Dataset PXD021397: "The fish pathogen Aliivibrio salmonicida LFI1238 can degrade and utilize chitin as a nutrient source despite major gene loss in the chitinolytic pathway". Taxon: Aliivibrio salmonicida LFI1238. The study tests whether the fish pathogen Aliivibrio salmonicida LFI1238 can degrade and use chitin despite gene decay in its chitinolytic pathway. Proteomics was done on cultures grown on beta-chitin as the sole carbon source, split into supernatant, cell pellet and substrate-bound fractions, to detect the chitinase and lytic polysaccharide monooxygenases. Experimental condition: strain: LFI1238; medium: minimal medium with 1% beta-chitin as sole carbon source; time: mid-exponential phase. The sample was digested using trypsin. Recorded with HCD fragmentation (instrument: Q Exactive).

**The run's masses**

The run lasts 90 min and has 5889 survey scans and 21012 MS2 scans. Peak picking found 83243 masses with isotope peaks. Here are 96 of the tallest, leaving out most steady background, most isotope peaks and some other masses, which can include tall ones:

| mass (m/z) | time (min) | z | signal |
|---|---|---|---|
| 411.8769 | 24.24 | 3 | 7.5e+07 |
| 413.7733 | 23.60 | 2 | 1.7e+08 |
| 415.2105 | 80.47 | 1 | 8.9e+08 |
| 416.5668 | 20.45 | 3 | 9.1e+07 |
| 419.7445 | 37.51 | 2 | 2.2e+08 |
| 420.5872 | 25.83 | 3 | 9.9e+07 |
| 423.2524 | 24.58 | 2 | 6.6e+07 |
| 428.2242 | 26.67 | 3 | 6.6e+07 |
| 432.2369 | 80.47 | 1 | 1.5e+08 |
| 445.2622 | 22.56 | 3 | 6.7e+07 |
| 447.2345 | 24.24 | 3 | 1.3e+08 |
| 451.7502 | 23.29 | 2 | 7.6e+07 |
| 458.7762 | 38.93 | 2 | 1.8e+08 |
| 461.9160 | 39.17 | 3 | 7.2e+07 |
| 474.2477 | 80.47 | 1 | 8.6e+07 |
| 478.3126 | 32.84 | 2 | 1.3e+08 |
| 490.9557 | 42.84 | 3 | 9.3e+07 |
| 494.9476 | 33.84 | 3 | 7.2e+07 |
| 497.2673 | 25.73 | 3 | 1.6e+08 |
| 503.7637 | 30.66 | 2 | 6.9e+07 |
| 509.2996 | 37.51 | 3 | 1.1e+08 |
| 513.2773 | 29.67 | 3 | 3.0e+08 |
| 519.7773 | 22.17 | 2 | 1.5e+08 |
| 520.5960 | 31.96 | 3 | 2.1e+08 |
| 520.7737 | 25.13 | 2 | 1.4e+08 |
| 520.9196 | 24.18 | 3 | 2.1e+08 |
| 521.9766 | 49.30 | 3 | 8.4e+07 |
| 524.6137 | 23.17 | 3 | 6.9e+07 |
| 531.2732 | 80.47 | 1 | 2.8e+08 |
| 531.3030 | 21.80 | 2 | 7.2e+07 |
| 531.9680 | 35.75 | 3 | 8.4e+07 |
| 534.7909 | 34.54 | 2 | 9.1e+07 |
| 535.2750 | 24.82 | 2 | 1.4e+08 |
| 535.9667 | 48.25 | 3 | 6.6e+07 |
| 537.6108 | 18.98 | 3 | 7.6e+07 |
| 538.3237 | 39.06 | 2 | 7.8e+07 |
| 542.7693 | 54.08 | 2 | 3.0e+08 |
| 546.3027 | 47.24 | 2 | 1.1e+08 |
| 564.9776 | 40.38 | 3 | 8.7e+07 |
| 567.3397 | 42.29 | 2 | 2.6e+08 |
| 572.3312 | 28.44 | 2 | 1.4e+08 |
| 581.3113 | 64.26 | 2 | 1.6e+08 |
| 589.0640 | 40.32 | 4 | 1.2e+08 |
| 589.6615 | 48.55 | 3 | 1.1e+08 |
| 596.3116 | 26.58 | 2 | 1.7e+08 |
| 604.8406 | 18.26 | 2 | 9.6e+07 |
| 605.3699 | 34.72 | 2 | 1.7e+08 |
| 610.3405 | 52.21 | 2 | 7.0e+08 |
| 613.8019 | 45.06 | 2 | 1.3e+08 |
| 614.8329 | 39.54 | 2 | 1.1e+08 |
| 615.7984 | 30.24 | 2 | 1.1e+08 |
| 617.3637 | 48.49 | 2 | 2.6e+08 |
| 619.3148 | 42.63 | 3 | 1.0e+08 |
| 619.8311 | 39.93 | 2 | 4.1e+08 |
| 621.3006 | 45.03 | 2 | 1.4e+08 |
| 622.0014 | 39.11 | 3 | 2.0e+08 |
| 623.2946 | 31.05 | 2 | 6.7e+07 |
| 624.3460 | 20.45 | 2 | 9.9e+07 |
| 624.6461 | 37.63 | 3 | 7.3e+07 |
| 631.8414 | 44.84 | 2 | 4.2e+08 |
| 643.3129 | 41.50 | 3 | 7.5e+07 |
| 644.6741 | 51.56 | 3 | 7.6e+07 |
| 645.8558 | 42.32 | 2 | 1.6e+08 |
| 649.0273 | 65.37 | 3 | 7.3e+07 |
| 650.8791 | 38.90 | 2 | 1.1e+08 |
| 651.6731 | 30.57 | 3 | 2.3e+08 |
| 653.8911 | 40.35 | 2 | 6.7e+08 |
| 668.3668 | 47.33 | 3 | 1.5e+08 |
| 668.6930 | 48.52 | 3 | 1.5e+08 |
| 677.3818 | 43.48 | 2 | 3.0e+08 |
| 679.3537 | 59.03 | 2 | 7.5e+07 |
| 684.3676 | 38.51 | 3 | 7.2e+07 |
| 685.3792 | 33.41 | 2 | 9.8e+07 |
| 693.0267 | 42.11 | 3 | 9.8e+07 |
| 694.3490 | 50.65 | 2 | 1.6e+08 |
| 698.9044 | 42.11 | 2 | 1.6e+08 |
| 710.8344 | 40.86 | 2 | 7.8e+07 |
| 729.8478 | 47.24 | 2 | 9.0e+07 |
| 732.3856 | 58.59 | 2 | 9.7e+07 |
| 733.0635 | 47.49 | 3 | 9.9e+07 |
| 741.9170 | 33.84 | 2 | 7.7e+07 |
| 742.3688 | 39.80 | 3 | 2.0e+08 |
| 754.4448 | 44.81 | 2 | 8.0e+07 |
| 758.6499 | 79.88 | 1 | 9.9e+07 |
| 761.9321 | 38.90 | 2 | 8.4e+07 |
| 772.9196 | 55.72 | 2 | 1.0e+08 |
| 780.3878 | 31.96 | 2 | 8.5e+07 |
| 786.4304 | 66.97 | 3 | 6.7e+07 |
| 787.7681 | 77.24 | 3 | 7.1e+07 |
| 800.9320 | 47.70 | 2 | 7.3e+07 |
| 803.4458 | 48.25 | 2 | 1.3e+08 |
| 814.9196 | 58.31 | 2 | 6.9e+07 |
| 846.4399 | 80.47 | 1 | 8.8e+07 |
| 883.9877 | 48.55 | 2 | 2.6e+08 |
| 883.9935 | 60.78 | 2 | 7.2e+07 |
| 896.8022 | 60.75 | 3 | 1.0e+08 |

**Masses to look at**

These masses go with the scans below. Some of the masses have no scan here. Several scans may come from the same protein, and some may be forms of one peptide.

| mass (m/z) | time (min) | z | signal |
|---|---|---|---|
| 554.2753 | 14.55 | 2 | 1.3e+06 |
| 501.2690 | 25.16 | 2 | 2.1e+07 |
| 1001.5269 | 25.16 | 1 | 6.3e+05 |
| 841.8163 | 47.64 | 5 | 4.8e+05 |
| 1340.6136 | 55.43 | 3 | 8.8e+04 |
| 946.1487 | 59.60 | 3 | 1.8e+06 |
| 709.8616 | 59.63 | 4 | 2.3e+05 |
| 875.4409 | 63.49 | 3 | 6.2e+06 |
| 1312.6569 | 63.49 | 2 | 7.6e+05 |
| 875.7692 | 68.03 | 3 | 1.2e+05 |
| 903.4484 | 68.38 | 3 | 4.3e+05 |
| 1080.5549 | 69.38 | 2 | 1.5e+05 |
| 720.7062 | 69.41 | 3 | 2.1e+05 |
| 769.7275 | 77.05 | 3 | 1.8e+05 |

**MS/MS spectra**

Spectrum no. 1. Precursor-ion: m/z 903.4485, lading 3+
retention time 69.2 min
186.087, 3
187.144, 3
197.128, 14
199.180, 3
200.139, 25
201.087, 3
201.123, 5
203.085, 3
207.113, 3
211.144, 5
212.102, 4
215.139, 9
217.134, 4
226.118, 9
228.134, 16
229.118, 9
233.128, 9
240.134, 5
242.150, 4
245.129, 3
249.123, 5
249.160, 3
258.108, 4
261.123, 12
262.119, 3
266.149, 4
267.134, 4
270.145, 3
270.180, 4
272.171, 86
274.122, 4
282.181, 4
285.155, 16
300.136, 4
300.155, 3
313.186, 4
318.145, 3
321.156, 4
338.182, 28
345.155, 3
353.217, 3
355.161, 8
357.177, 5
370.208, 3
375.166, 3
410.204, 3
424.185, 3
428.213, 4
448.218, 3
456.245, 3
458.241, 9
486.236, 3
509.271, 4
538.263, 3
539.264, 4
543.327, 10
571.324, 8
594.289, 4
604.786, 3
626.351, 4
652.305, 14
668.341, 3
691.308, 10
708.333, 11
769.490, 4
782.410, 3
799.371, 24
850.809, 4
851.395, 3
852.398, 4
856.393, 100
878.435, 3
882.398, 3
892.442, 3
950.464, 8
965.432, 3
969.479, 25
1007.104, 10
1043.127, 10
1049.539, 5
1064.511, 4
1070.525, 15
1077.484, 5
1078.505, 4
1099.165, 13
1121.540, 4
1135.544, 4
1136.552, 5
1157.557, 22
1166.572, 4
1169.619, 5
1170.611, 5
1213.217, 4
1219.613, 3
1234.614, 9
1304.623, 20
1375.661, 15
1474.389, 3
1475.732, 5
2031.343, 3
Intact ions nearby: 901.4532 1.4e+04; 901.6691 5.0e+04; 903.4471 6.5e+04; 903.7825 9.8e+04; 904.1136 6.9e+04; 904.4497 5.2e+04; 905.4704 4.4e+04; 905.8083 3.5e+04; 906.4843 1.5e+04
Fragment assignments: y2 +YR 338.182, y4 +AE 538.263, y5 +N 652.305, y6 +F 799.371, y7 +G 856.393, y8 +I 969.479, y9 +T 1070.525, y10 +S 1157.557, y11 +F 1304.623, y12 +A 1375.661, b3 +GLN 285.155, b6 +PYY 708.333, b8 +GL 878.435, b11 +GAE 1135.544, b12 +V 1234.614, y2-NH3 321.156, y4-NH3++ 261.123, y5-NH3++ 318.145, b6-NH3 691.308, NA internal 186.087, TI-CO internal 187.144, TI-H2O internal 197.128, LN-CO internal 200.139, AE internal 201.087, EV-CO internal 201.123, NP internal 212.102, TI internal 215.139, LN internal 228.134, EV internal 229.118, LGA internal 242.150, GAE internal 258.108, FN internal 262.119, VVA internal 270.180, AEV internal 300.155, GAEV internal 357.177, NPY internal 375.166, PYY internal 424.185, PYYGL internal 594.289, b11 iso1 1136.552
Proposed peptides:
#1 GLNPYYGLGAEVVAFSTIGFNAEYR 0.99

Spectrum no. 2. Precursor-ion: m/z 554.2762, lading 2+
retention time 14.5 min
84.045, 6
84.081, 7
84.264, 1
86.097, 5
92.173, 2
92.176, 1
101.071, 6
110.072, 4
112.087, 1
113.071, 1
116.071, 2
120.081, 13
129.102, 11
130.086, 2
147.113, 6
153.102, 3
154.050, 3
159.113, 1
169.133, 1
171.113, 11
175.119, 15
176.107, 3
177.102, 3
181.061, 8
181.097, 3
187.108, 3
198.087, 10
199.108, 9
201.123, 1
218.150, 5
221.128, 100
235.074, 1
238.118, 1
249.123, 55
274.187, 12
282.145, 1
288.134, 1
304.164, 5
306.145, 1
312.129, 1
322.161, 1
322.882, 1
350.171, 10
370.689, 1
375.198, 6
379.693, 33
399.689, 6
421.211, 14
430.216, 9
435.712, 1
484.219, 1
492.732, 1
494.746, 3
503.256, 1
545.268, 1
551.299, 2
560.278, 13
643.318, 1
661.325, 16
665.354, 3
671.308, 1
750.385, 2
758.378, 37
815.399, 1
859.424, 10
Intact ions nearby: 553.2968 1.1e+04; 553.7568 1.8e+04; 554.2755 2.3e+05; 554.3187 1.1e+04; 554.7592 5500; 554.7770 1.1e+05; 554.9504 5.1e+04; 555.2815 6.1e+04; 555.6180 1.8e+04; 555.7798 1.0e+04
Fragment assignments: y1 +R 175.119, y2 +E 304.164, y3 +A 375.198, y4 +Q 503.256, y5 +G 560.278, y6 +T 661.325, y7 +P 758.378, y7++ 379.693, y8 +T 859.424, y8++ 430.216, b2 +TF 249.123, b3 +T 350.171, y6-H2O 643.318, y6-H2O++ 322.161, y7-H2O++ 370.689, y8-H2O++ 421.211, y9-H2O++ 494.746, a2 221.128, parent-H2O++ 545.268, TP-CO internal 171.113, TP-H2O internal 181.097, TP internal 199.108, Imm-E-H2O 84.045, Imm-Q 101.071, Imm-R-NH3 112.087, Imm-F 120.081
Proposed peptides:
#1 TFTPTGQAER 0.99

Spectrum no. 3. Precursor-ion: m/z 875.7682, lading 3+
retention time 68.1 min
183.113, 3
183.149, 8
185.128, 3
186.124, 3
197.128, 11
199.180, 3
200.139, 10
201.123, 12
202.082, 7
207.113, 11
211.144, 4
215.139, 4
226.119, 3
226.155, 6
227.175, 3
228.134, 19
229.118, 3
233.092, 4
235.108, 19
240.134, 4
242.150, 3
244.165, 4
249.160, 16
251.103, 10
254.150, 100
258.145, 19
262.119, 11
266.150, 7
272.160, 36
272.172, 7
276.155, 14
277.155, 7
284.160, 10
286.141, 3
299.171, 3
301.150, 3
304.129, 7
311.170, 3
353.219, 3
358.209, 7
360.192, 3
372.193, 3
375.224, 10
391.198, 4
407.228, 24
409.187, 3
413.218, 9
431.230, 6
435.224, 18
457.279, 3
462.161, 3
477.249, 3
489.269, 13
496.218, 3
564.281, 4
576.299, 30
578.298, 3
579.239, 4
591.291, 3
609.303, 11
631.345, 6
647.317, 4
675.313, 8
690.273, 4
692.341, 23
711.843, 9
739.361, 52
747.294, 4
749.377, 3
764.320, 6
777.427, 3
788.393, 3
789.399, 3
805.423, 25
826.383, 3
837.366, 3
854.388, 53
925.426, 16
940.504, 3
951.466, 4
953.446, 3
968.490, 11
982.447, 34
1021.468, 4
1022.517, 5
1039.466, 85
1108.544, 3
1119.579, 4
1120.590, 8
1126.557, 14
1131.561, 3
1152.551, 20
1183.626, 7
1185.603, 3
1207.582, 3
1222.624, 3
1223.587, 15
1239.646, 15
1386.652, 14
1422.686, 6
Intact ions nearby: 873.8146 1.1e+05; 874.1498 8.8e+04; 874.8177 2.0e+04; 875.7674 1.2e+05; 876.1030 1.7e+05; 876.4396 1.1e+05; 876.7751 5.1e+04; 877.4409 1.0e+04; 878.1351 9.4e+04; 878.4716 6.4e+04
Fragment assignments: y2 +EK 276.155, y3 +V 375.224, y4 +N 489.269, y5 +S 576.299, y6 +Y 739.361, y7 +N(deam) 854.388, y8 +A 925.426, y9 +G 982.447, y10 +G 1039.466, y11 +L 1152.551, y12 +A 1223.587, y13 +Y 1386.652, b3 +ASL 272.160, b4 +Y 435.224, b6 +PV 631.345, b10 1126.557, b11 +I 1239.646, y2-H2O 258.145, y7-NH3 837.366, b3-H2O 254.150, b10-H2O 1108.544, b11-NH3 1222.624, a3 244.165, a4 407.228, SL-H2O internal 183.113, AL internal 185.128, PV internal 197.128, NI-CO internal 200.139, SL internal 201.123, SN internal 202.082, SF-CO internal 207.113, NI internal 228.134, VE internal 229.118, YS-H2O internal 233.092, SF internal 235.108, ALG internal 242.150, LY-CO internal 249.160, YS internal 251.103, FN internal 262.119, PVS-H2O internal 266.150, LY internal 277.155, PVS internal 284.160, ALGG internal 299.171, SNV internal 301.150, YPV internal 360.192, NIY internal 391.198, FFN internal 409.187, PVSF internal 431.230, SFFN internal 496.218, PVSFF internal 578.298, PVSFFN internal 692.341
Proposed peptides:
#1 ASLYPVSFFNIYALGGAN(deam)YSNVEK 0.99

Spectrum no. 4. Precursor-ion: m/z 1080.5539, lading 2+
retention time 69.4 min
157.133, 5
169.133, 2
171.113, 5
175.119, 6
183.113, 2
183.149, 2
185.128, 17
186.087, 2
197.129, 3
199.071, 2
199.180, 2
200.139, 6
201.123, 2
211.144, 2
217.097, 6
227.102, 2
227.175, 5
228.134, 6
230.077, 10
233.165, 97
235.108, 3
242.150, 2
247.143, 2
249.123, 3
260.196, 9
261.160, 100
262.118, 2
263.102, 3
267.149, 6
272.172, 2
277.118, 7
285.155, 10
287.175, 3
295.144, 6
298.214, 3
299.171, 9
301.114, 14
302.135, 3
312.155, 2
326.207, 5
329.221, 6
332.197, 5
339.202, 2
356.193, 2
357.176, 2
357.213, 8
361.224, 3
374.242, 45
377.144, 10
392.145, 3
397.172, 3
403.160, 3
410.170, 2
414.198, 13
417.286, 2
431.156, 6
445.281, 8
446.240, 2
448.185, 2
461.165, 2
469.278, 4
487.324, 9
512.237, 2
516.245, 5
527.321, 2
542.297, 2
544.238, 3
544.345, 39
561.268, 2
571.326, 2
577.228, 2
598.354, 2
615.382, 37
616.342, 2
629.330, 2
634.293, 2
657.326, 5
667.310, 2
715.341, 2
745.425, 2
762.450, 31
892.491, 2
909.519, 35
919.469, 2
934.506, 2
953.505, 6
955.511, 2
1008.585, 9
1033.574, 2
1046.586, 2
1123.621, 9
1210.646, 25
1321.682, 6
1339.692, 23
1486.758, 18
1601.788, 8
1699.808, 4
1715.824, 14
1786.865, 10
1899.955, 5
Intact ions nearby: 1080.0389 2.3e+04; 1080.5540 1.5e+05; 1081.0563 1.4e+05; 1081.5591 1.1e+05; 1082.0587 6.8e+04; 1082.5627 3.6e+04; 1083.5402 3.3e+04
Fragment assignments: y2 +LK 260.196, y4 +LN 487.324, y5 +G 544.345, y6 +A 615.382, y7 +F 762.450, y8 +F 909.519, y9 +V 1008.585, y10 +D 1123.621, y11 +S 1210.646, y12 +E 1339.692, y13 +F 1486.758, y14 +D 1601.788, y15 +N 1715.824, y17 +LA 1899.955, b2 +FI 261.160, b3 +L 374.242, b4 +A 445.281, b16 1786.865, y3-NH3 357.213, y5-NH3 527.321, y6-NH3 598.354, y7-NH3 745.425, y8-NH3 892.491, y12-H2O 1321.682, b5-NH3 542.297, b6-NH3 657.326, a2 233.165, a4 417.286, LA-CO internal 157.133, GL internal 171.113, LA internal 185.128, AN internal 186.087, IL-CO internal 199.180, LN-CO internal 200.139, IL internal 227.175, LN internal 228.134, ND internal 230.077, DF-CO internal 235.108, AGL internal 242.150, VF internal 247.143, FE-CO internal 249.123, DF internal 263.102, FF-CO internal 267.149, FE internal 277.118, GLN internal 285.155, FF internal 295.144, ILA internal 298.214, LAN internal 299.171, AND internal 301.114, SDV internal 302.135, AGLN internal 356.193, NDF internal 377.144, DFE internal 392.145, LAND internal 414.198, ANDF internal 448.185
Proposed peptides:
#1 FILANDFESDVFFAGLNLK 0.99

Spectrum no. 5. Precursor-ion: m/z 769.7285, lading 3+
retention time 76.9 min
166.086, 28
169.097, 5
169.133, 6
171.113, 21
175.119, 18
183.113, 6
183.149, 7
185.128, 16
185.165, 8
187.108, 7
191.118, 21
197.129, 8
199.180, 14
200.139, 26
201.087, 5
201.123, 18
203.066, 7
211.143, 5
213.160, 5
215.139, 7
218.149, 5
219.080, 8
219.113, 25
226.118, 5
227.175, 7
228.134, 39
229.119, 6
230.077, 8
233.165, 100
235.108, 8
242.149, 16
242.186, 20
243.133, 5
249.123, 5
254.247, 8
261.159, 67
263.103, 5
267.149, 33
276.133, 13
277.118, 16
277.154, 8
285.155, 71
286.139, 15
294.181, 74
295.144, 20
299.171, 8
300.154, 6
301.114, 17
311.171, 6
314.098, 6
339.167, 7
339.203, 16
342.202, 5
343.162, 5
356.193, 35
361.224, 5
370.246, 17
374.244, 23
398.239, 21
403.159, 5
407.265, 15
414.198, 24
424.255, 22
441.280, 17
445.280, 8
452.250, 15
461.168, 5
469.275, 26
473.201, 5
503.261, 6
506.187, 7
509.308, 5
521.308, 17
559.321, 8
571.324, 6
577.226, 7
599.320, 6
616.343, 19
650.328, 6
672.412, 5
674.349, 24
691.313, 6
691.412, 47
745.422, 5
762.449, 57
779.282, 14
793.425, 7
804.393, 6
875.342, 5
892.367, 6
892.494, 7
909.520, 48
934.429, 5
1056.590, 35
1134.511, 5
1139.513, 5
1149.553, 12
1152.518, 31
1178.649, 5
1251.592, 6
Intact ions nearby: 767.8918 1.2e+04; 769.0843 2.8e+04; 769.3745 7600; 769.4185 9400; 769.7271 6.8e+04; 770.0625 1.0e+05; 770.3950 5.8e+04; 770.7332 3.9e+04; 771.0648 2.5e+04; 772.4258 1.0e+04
Relative to scan 4, the neutral mass is about 147.07 Da heavier. Recurring here: that scan's b2, b3 and b4. Shifted by that mass: that scan's y2 to 407.265 (y3 here), y5 to 691.412 (y6 here), y6 to 762.449 (y7 here), y7 to 909.520 (y8 here), y8 to 1056.590 (y9 here).
Fragment assignments: y1 +F 166.086, y2 +K 294.181, y3 +L 407.265, y4 +N 521.308, y6 +GL 691.412, y7 +A 762.449, y8 +F 909.520, y9 +F 1056.590, b2 +FI 261.159, b3 +L 374.244, b4 +A 445.280, b5 +N 559.321, b6 +D 674.349, b10 1152.518, b11 +V 1251.592, y2-NH3 277.154, y7-NH3 745.422, y8-NH3 892.494, b7-NH3 804.393, b10-H2O 1134.511, a2 233.165, AGL internal 242.149, FAG internal 276.133, GLN internal 285.155, LAN internal 299.171, AND internal 301.114, AGLN internal 356.193, GLNL internal 398.239, LAND internal 414.198, NDFE internal 506.187
Proposed peptides:
#1 FILANDFESDVFFAGLNLKF 0.99

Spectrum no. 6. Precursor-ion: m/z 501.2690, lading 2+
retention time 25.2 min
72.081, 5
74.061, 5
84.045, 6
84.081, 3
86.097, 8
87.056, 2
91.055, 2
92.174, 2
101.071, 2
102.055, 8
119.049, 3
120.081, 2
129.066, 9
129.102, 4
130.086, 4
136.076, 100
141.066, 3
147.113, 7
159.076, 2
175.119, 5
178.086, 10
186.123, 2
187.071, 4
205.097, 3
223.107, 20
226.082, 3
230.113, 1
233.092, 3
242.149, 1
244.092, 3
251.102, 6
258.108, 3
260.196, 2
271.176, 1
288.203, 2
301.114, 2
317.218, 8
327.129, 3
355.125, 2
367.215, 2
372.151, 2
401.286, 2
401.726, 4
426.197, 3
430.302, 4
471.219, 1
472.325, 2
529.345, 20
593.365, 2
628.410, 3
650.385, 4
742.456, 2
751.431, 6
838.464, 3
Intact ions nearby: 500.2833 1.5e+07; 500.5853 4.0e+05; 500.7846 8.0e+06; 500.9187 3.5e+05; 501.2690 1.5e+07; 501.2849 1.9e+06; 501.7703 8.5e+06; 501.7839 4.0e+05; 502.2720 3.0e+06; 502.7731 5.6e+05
Fragment assignments: y1 +K 147.113, y2 +L 260.196, y3 +G 317.218, y4 +L 430.302, y5 +Y 593.365, y6 +G 650.385, y7 +T 751.431, y8 +S 838.464, b2 +YS 251.102, y1-H2O 129.102, y1-NH3 130.086, y7-H2O++ 367.215, b2-H2O 233.092, a2 223.107, TG-H2O internal 141.066, TG internal 159.076, Imm-T 74.061, Imm-K-NH3 84.081, Imm-L/I 86.097, Imm-Y 136.076
Proposed peptides:
#1 YSTGYLGLK 0.99
Another precursor seems to contribute: AGENVGALLR, charge 2, m/z 500.28; its peaks: b2 129.066, y1 175.119, b3 258.108, y2 288.203, b4 372.151, y3 401.286, b5 471.219, y4 472.325, y5 529.345, y6 628.410, y7 742.456

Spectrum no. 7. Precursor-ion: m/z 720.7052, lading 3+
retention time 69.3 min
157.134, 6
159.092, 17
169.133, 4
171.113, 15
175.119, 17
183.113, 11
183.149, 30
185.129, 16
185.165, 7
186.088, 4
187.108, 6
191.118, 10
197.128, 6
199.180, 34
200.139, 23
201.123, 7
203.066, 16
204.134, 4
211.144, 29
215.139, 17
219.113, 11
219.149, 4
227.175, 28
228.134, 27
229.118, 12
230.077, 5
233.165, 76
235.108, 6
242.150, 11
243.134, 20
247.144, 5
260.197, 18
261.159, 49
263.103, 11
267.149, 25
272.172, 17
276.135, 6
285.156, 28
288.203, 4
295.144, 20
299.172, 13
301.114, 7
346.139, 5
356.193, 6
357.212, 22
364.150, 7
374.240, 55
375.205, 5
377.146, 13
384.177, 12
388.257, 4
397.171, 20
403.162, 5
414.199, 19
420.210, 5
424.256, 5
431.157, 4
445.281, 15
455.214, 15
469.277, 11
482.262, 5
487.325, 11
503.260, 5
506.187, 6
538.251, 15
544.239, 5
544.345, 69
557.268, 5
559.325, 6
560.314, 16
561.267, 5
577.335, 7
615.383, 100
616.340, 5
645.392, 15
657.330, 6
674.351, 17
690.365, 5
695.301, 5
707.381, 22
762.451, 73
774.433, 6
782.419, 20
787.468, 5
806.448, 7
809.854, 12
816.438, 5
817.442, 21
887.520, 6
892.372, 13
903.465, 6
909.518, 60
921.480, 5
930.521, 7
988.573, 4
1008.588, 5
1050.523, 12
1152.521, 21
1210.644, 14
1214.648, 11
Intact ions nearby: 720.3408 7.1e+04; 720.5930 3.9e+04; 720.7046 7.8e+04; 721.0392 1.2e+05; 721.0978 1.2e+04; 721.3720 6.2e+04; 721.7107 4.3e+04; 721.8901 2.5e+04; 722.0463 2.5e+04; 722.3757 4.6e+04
Same neutral mass as scan 4, at another charge and at about the same time. Recurring here: scan 4's y2, y4, y5, y6, y7, y8, y9 and y11.
Fragment assignments: y2 +LK 260.197, y4 +LN 487.325, y5 +G 544.345, y6 +A 615.383, y7 +F 762.451, y8 +F 909.518, y9 +V 1008.588, y11 +SD 1210.644, b2 +FI 261.159, b3 +L 374.240, b4 +A 445.281, b5 +N 559.325, b6 +D 674.351, b10 1152.521, y3-NH3 357.212, b6-NH3 657.330, a2 233.165, AGL internal 242.150, FAG internal 276.135, GLN internal 285.156, LAN internal 299.172, AND internal 301.114, FES-H2O internal 346.139, AGLN internal 356.193, FES internal 364.150, NDF internal 377.146, LAND internal 414.199, NDFE internal 506.187
Proposed peptides:
#1 FILANDFESDVFFAGLNLK 0.99

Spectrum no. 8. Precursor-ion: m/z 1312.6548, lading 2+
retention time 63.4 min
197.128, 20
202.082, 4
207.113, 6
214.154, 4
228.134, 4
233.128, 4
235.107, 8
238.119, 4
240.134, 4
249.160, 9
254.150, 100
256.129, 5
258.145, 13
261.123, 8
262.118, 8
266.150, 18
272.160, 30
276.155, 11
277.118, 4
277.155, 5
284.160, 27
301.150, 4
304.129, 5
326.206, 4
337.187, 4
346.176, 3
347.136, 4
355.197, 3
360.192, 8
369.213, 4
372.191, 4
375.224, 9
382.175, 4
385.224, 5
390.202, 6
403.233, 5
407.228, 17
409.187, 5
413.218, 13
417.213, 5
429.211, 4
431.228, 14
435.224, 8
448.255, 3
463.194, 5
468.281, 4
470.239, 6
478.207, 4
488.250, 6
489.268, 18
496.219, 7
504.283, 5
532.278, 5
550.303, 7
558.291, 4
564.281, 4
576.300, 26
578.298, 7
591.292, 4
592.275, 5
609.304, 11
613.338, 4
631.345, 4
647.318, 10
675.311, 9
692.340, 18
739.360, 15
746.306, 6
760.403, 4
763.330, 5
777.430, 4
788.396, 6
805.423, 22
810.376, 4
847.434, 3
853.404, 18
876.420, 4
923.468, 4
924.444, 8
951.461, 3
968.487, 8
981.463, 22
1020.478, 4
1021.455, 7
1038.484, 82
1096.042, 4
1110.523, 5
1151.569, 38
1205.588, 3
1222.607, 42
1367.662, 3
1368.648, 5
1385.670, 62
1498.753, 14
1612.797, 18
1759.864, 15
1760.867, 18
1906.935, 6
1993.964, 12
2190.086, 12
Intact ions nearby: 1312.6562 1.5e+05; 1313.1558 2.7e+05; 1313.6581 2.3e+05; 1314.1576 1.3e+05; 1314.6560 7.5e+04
Compared with scan 3, this peptide measures about 0.99 Da lighter. Shared peaks include scan 3's b3, b4, b6, y2, y3, y4, y5 and y6. Shifted by that mass: that scan's y7 to 853.404, y8 to 924.444, y9 to 981.463, y10 to 1038.484, y11 to 1151.569.
Fragment assignments: y2 +EK 276.155, y3 +V 375.224, y4 +N 489.268, y5 +S 576.300, y6 +Y 739.360, y7 +N 853.404, y8 +A 924.444, y9 +G 981.463, y10 +G 1038.484, y11 +L 1151.569, y12 +A 1222.607, y13 +Y 1385.670, y14 +I 1498.753, y15 +N 1612.797, y16 +F 1759.864, y17 +F 1906.935, y18 +S 1993.964, y20 +PV 2190.086, b3 +ASL 272.160, b4 +Y 435.224, b5 +P 532.278, b6 +V 631.345, y2-H2O 258.145, y5-H2O 558.291, y10-H2O 1020.478, y10-NH3 1021.455, y12-NH3 1205.588, y13-H2O 1367.662, y13-NH3 1368.648, b3-H2O 254.150, b4-H2O 417.213, b6-H2O 613.338, b8-H2O 847.434, a4 407.228, a5 504.283, PV internal 197.128, SN internal 202.082, SF-CO internal 207.113, NI internal 228.134, YP-CO internal 233.128, SF internal 235.107, LY-CO internal 249.160, YP internal 261.123, FN internal 262.118, PVS-H2O internal 266.150, LY internal 277.155, PVS internal 284.160, SNV internal 301.150, YPV internal 360.192, SFF internal 382.175, FFN internal 409.187, PVSF internal 431.228, SFFN internal 496.219, PVSFF internal 578.298, PVSFFN internal 692.340, y16 iso1 1760.867
Proposed peptides:
#1 ASLYPVSFFNIYALGGANYSNVEK 0.99

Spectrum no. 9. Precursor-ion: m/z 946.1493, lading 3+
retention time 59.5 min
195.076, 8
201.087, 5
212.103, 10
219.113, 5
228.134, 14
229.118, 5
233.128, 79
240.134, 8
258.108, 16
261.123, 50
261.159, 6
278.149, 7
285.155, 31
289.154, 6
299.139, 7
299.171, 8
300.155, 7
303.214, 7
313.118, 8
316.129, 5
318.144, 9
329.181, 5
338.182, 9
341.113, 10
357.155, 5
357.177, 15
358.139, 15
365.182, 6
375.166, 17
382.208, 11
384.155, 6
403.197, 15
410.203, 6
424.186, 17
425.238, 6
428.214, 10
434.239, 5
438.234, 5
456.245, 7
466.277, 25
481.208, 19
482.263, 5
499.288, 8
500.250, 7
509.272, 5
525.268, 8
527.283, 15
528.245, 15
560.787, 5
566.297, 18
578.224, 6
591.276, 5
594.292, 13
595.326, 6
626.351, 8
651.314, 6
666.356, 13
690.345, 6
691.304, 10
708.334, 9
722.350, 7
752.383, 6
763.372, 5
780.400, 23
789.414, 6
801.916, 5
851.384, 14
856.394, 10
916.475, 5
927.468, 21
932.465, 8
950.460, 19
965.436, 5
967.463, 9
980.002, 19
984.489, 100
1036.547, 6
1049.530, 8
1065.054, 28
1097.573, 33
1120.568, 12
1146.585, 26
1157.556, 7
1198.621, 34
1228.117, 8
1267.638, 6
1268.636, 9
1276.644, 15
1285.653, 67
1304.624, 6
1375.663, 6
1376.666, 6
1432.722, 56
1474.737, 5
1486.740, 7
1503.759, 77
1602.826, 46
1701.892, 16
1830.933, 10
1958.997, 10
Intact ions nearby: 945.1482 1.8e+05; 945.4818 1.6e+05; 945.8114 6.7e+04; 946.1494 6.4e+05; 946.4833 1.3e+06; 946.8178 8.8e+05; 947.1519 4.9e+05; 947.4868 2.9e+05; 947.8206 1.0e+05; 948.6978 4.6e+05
Relative to scan 1, this peptide measures about 128.10 Da heavier. Shared peaks include that scan's b3 and b6. Shifted by that mass: scan 1's y2 to 466.277 (y3 here), y4 to 666.356 (y5 here), y5 to 780.400 (y6 here), y6 to 927.468 (y7 here), y7 to 984.489 (y8 here).
Fragment assignments: y2 +RK 303.214, y3 +Y 466.277, y5 +AE 666.356, y6 +N 780.400, y7 +F 927.468, y8 +G 984.489, y9 +I 1097.573, y10 +T 1198.621, y11 +S 1285.653, y12 +F 1432.722, y13 +A 1503.759, y13++ 752.383, y14 +V 1602.826, y14++ 801.916, y15 +V 1701.892, y16 +E 1830.933, y18 +GA 1958.997, y18++ 980.002, y19++ +L 1036.547, y20++ +G 1065.054, y21++ +Y 1146.585, y22++ +Y 1228.117, y23++ +P 1276.644, b3 +GLN 285.155, b4 +P 382.208, b6 +YY 708.334, y6-NH3 763.372, y8-NH3 967.463, y11-H2O 1267.638, y11-NH3 1268.636, y13-NH3 1486.740, b4-NH3 365.182, b5-NH3 528.245, b6-NH3 691.304, AE internal 201.087, NP internal 212.103, AF internal 219.113, LN internal 228.134, EV internal 229.118, PY-CO internal 233.128, GAE internal 258.108, PY internal 261.123, GLGA internal 299.171, AEV internal 300.155, GAEV internal 357.177, NPY internal 375.166, YYG internal 384.155, PYY internal 424.186, PYYG internal 481.208, PYYGL internal 594.292, PYYGLG internal 651.314
Proposed peptides:
#1 GLNPYYGLGAEVVAFSTIGFNAEYRK 0.99

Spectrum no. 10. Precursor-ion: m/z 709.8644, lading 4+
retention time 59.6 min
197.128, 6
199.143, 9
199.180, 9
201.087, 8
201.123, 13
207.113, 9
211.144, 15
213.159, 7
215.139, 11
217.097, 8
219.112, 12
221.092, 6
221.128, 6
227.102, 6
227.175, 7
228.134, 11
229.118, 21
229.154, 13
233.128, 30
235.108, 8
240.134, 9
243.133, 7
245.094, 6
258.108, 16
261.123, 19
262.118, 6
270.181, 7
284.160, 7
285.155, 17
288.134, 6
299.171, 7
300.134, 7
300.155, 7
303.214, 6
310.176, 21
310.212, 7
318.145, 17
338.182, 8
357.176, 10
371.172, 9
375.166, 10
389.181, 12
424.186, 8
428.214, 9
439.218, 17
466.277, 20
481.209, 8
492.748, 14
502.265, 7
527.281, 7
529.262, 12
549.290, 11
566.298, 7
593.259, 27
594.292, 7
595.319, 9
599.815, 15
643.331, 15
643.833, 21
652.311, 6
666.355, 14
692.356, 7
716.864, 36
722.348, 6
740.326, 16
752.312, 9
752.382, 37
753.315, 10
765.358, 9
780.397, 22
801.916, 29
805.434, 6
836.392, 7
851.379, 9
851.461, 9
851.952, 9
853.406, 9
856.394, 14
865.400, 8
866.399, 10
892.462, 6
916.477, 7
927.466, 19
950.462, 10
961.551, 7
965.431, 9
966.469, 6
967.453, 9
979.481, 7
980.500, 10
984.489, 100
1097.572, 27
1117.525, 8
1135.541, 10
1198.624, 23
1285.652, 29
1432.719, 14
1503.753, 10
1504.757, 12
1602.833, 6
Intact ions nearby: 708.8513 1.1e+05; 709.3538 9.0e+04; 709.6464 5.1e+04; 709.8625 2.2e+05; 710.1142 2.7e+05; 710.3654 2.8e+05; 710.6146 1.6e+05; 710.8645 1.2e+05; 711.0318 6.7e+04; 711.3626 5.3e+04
The same neutral mass as scan 9, in a different charge state and at about the same time. Shared peaks include that scan's y9, y10, y11, y12, y13, y13++, y14 and y14++.
Fragment assignments: y2 +RK 303.214, y3 +Y 466.277, y4 +E 595.319, y5 +A 666.355, y6 +N 780.397, y7 +F 927.466, y8 +G 984.489, y8++ 492.748, y9 +I 1097.572, y9++ 549.290, y10 +T 1198.624, y10++ 599.815, y11 +S 1285.652, y11++ 643.331, y12 +F 1432.719, y12++ 716.864, y13 +A 1503.753, y13++ 752.382, y14 +V 1602.833, y14++ 801.916, b3 +GLN 285.155, b7 765.358, b11 1135.541, y8-H2O 966.469, y8-NH3 967.453, b11-H2O 1117.525, TI-H2O internal 197.128, VV internal 199.143, AE internal 201.087, EV-CO internal 201.123, FS-CO internal 207.113, TI internal 215.139, FS-H2O internal 217.097, AF internal 219.112, YG internal 221.092, LN internal 228.134, EV internal 229.118, PY-CO internal 233.128, FS internal 235.108, GAE internal 258.108, PY internal 261.123, FN internal 262.118, VVA internal 270.181, GLGA internal 299.171, AEV internal 300.155, GAEV internal 357.176, NPY internal 375.166, PYY internal 424.186, PYYG internal 481.209, PYYGL internal 594.292, y11++ iso1 643.833, y13 iso1 1504.757
Proposed peptides:
#1 GLNPYYGLGAEVVAFSTIGFNAEYRK 0.99

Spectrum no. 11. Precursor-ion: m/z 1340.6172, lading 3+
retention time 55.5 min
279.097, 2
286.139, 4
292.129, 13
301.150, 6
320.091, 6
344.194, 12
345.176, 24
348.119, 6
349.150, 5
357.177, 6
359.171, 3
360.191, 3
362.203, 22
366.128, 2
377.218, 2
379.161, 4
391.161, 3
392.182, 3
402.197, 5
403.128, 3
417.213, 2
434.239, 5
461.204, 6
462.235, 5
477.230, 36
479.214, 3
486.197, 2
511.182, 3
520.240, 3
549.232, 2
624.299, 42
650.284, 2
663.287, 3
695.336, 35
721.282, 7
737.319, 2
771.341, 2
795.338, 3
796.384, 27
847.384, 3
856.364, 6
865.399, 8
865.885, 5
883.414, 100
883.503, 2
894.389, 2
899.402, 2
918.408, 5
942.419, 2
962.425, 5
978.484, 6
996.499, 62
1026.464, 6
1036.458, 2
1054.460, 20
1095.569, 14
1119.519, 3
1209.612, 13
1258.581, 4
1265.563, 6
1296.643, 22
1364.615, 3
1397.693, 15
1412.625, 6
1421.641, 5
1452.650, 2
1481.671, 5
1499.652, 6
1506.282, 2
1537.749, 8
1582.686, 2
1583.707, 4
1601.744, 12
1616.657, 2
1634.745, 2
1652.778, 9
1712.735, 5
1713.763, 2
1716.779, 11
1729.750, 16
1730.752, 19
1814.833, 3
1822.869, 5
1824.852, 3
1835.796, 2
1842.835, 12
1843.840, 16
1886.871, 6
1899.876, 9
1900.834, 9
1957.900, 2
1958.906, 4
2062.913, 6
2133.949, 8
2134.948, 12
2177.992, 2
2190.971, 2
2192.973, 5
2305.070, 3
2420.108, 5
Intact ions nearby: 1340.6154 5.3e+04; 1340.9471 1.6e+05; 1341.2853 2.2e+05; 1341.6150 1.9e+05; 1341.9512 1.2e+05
Fragment assignments: y3 +QSK 362.203, y4 +D 477.230, y5 +F 624.299, y6 +A 695.336, y7 +T 796.384, y8 +S 883.414, y9 +I 996.499, y10 +V 1095.569, y11 +N 1209.612, y12 +S 1296.643, y13 +T 1397.693, y15 +GM(ox) 1601.744, y16 +D 1716.779, y18 +GI 1886.871, y19 +A 1957.900, y21 +GY 2177.992, y23 +EI 2420.108, y33++ 1814.833, b3 +IDY 392.182, b4 +S 479.214, b8 1054.460, b10 +PN 1265.563, b11 +F 1412.625, b12 +S 1499.652, b14 +TE 1729.750, b15 +I 1842.835, b17 +GY 2062.913, b18 +A 2133.949, b19 +G 2190.971, y3-H2O 344.194, y3-NH3 345.176, y8-H2O 865.399, y9-H2O 978.484, y15-CH4SO 1537.749, y16-CH4SO 1652.778, y18-CH4SO 1822.869, b4-H2O 461.204, b7-H2O 899.402, b8-H2O 1036.458, b13-H2O 1582.686, b14-NH3 1712.735, b14-H2O++ 856.364, a8 1026.464, DY internal 279.097, GID internal 286.139, YQ internal 292.129, SNV internal 301.150, DGM(ox) internal 320.091, DYS-H2O internal 348.119, NFS internal 349.150, AGID internal 357.177, PNF internal 359.171, DYS internal 366.128, SYQ internal 379.161, FDQ internal 391.161, TSNV internal 402.197, b14 iso1 1730.752, b15 iso1 1843.840, y19 iso1 1958.906, b18 iso1 2134.948
Proposed peptides:
#1 IDYSYQFHPNFSTEIGYAGIDGM(ox)TSNVISTAFDQSK 0.99

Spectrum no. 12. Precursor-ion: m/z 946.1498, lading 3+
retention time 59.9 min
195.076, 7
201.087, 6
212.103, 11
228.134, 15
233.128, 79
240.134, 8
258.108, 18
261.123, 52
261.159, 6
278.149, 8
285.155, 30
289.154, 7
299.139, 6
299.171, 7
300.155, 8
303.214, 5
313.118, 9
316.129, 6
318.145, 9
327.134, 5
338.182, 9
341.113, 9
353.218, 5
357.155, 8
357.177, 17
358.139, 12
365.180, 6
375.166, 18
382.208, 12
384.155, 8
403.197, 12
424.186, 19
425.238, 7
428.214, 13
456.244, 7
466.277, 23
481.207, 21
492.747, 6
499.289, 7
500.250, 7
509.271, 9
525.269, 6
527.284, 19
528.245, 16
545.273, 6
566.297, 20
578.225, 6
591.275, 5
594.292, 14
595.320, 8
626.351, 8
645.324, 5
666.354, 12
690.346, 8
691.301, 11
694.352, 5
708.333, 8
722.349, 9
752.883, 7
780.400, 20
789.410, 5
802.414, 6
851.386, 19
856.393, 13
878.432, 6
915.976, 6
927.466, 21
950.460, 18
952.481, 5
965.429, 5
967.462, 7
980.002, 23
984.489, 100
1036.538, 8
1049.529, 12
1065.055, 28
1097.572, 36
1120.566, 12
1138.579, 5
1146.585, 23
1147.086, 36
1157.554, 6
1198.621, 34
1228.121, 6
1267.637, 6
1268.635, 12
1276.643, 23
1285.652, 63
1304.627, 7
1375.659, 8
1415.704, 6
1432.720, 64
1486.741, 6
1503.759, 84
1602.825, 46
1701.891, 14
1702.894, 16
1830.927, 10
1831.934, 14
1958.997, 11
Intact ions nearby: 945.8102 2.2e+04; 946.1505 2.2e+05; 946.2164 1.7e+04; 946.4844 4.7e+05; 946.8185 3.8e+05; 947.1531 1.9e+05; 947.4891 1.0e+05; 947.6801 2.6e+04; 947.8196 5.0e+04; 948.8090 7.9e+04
Same neutral mass as scan 10, in a different charge state and at about the same time. The peaks in common include scan 10's y8, y8++, y9, y10, y11, y12, y13 and y14.
Fragment assignments: y2 +RK 303.214, y3 +Y 466.277, y4 +E 595.320, y5 +A 666.354, y6 +N 780.400, y7 +F 927.466, y8 +G 984.489, y8++ 492.747, y9 +I 1097.572, y10 +T 1198.621, y11 +S 1285.652, y12 +F 1432.720, y13 +A 1503.759, y14 +V 1602.825, y15 +V 1701.891, y16 +E 1830.927, y16++ 915.976, y18 +GA 1958.997, y18++ 980.002, y19++ +L 1036.538, y20++ +G 1065.055, y21++ +Y 1146.585, y22++ +Y 1228.121, y23++ +P 1276.643, b3 +GLN 285.155, b4 +P 382.208, b5 +Y 545.273, b6 +Y 708.333, b8 +GL 878.432, y8-NH3 967.462, y11-H2O 1267.637, y11-NH3 1268.635, y12-NH3 1415.704, y13-NH3 1486.741, b4-NH3 365.180, b5-NH3 528.245, b6-NH3 691.301, AE internal 201.087, NP internal 212.103, LN internal 228.134, PY-CO internal 233.128, GAE internal 258.108, PY internal 261.123, YY-CO internal 299.139, GLGA internal 299.171, AEV internal 300.155, YY internal 327.134, GAEV internal 357.177, NPY internal 375.166, YYG internal 384.155, PYY internal 424.186, PYYG internal 481.207, PYYGL internal 594.292, y21++ iso1 1147.086, y15 iso1 1702.894, y16 iso1 1831.934
Proposed peptides:
#1 GLNPYYGLGAEVVAFSTIGFNAEYRK 0.99

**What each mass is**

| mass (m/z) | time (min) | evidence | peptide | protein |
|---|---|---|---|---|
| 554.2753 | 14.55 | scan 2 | TFTPTGQAER | Outer membrane protein (B6EHE3) |
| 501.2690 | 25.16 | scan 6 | YSTGYLGLK | Outer membrane protein (B6EHE3) |
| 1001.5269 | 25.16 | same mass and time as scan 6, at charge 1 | YSTGYLGLK | Outer membrane protein (B6EHE3) |
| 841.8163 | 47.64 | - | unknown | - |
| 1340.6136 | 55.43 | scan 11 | IDYSYQFHPNFSTEIGYAGIDGM(ox)TSNVISTAFDQSK | Outer membrane protein (B6EHE3) |
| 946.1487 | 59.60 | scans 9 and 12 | GLNPYYGLGAEVVAFSTIGFNAEYRK | Outer membrane protein (B6EHE3) |
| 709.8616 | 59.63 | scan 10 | GLNPYYGLGAEVVAFSTIGFNAEYRK | Outer membrane protein (B6EHE3) |
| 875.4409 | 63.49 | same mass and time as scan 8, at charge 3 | ASLYPVSFFNIYALGGANYSNVEK | Outer membrane protein (B6EHE3) |
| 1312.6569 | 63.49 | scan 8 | ASLYPVSFFNIYALGGANYSNVEK | Outer membrane protein (B6EHE3) |
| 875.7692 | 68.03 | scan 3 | ASLYPVSFFNIYALGGAN(deam)YSNVEK | Outer membrane protein (B6EHE3) |
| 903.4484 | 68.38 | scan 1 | GLNPYYGLGAEVVAFSTIGFNAEYR | Outer membrane protein (B6EHE3) |
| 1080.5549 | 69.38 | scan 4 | FILANDFESDVFFAGLNLK | Outer membrane protein (B6EHE3) |
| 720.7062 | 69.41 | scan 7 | FILANDFESDVFFAGLNLK | Outer membrane protein (B6EHE3) |
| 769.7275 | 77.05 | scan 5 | FILANDFESDVFFAGLNLKF | Outer membrane protein (B6EHE3) |

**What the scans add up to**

- Scans 1, 2, 3, 4, 5, 6, 7, 8, 9, 10, 11 and 12: 8 peptides of Outer membrane protein (VSAL_I3038, B6EHE3). These scans cover residues 47-82, 87-129 and 135-180 of its 180 residues.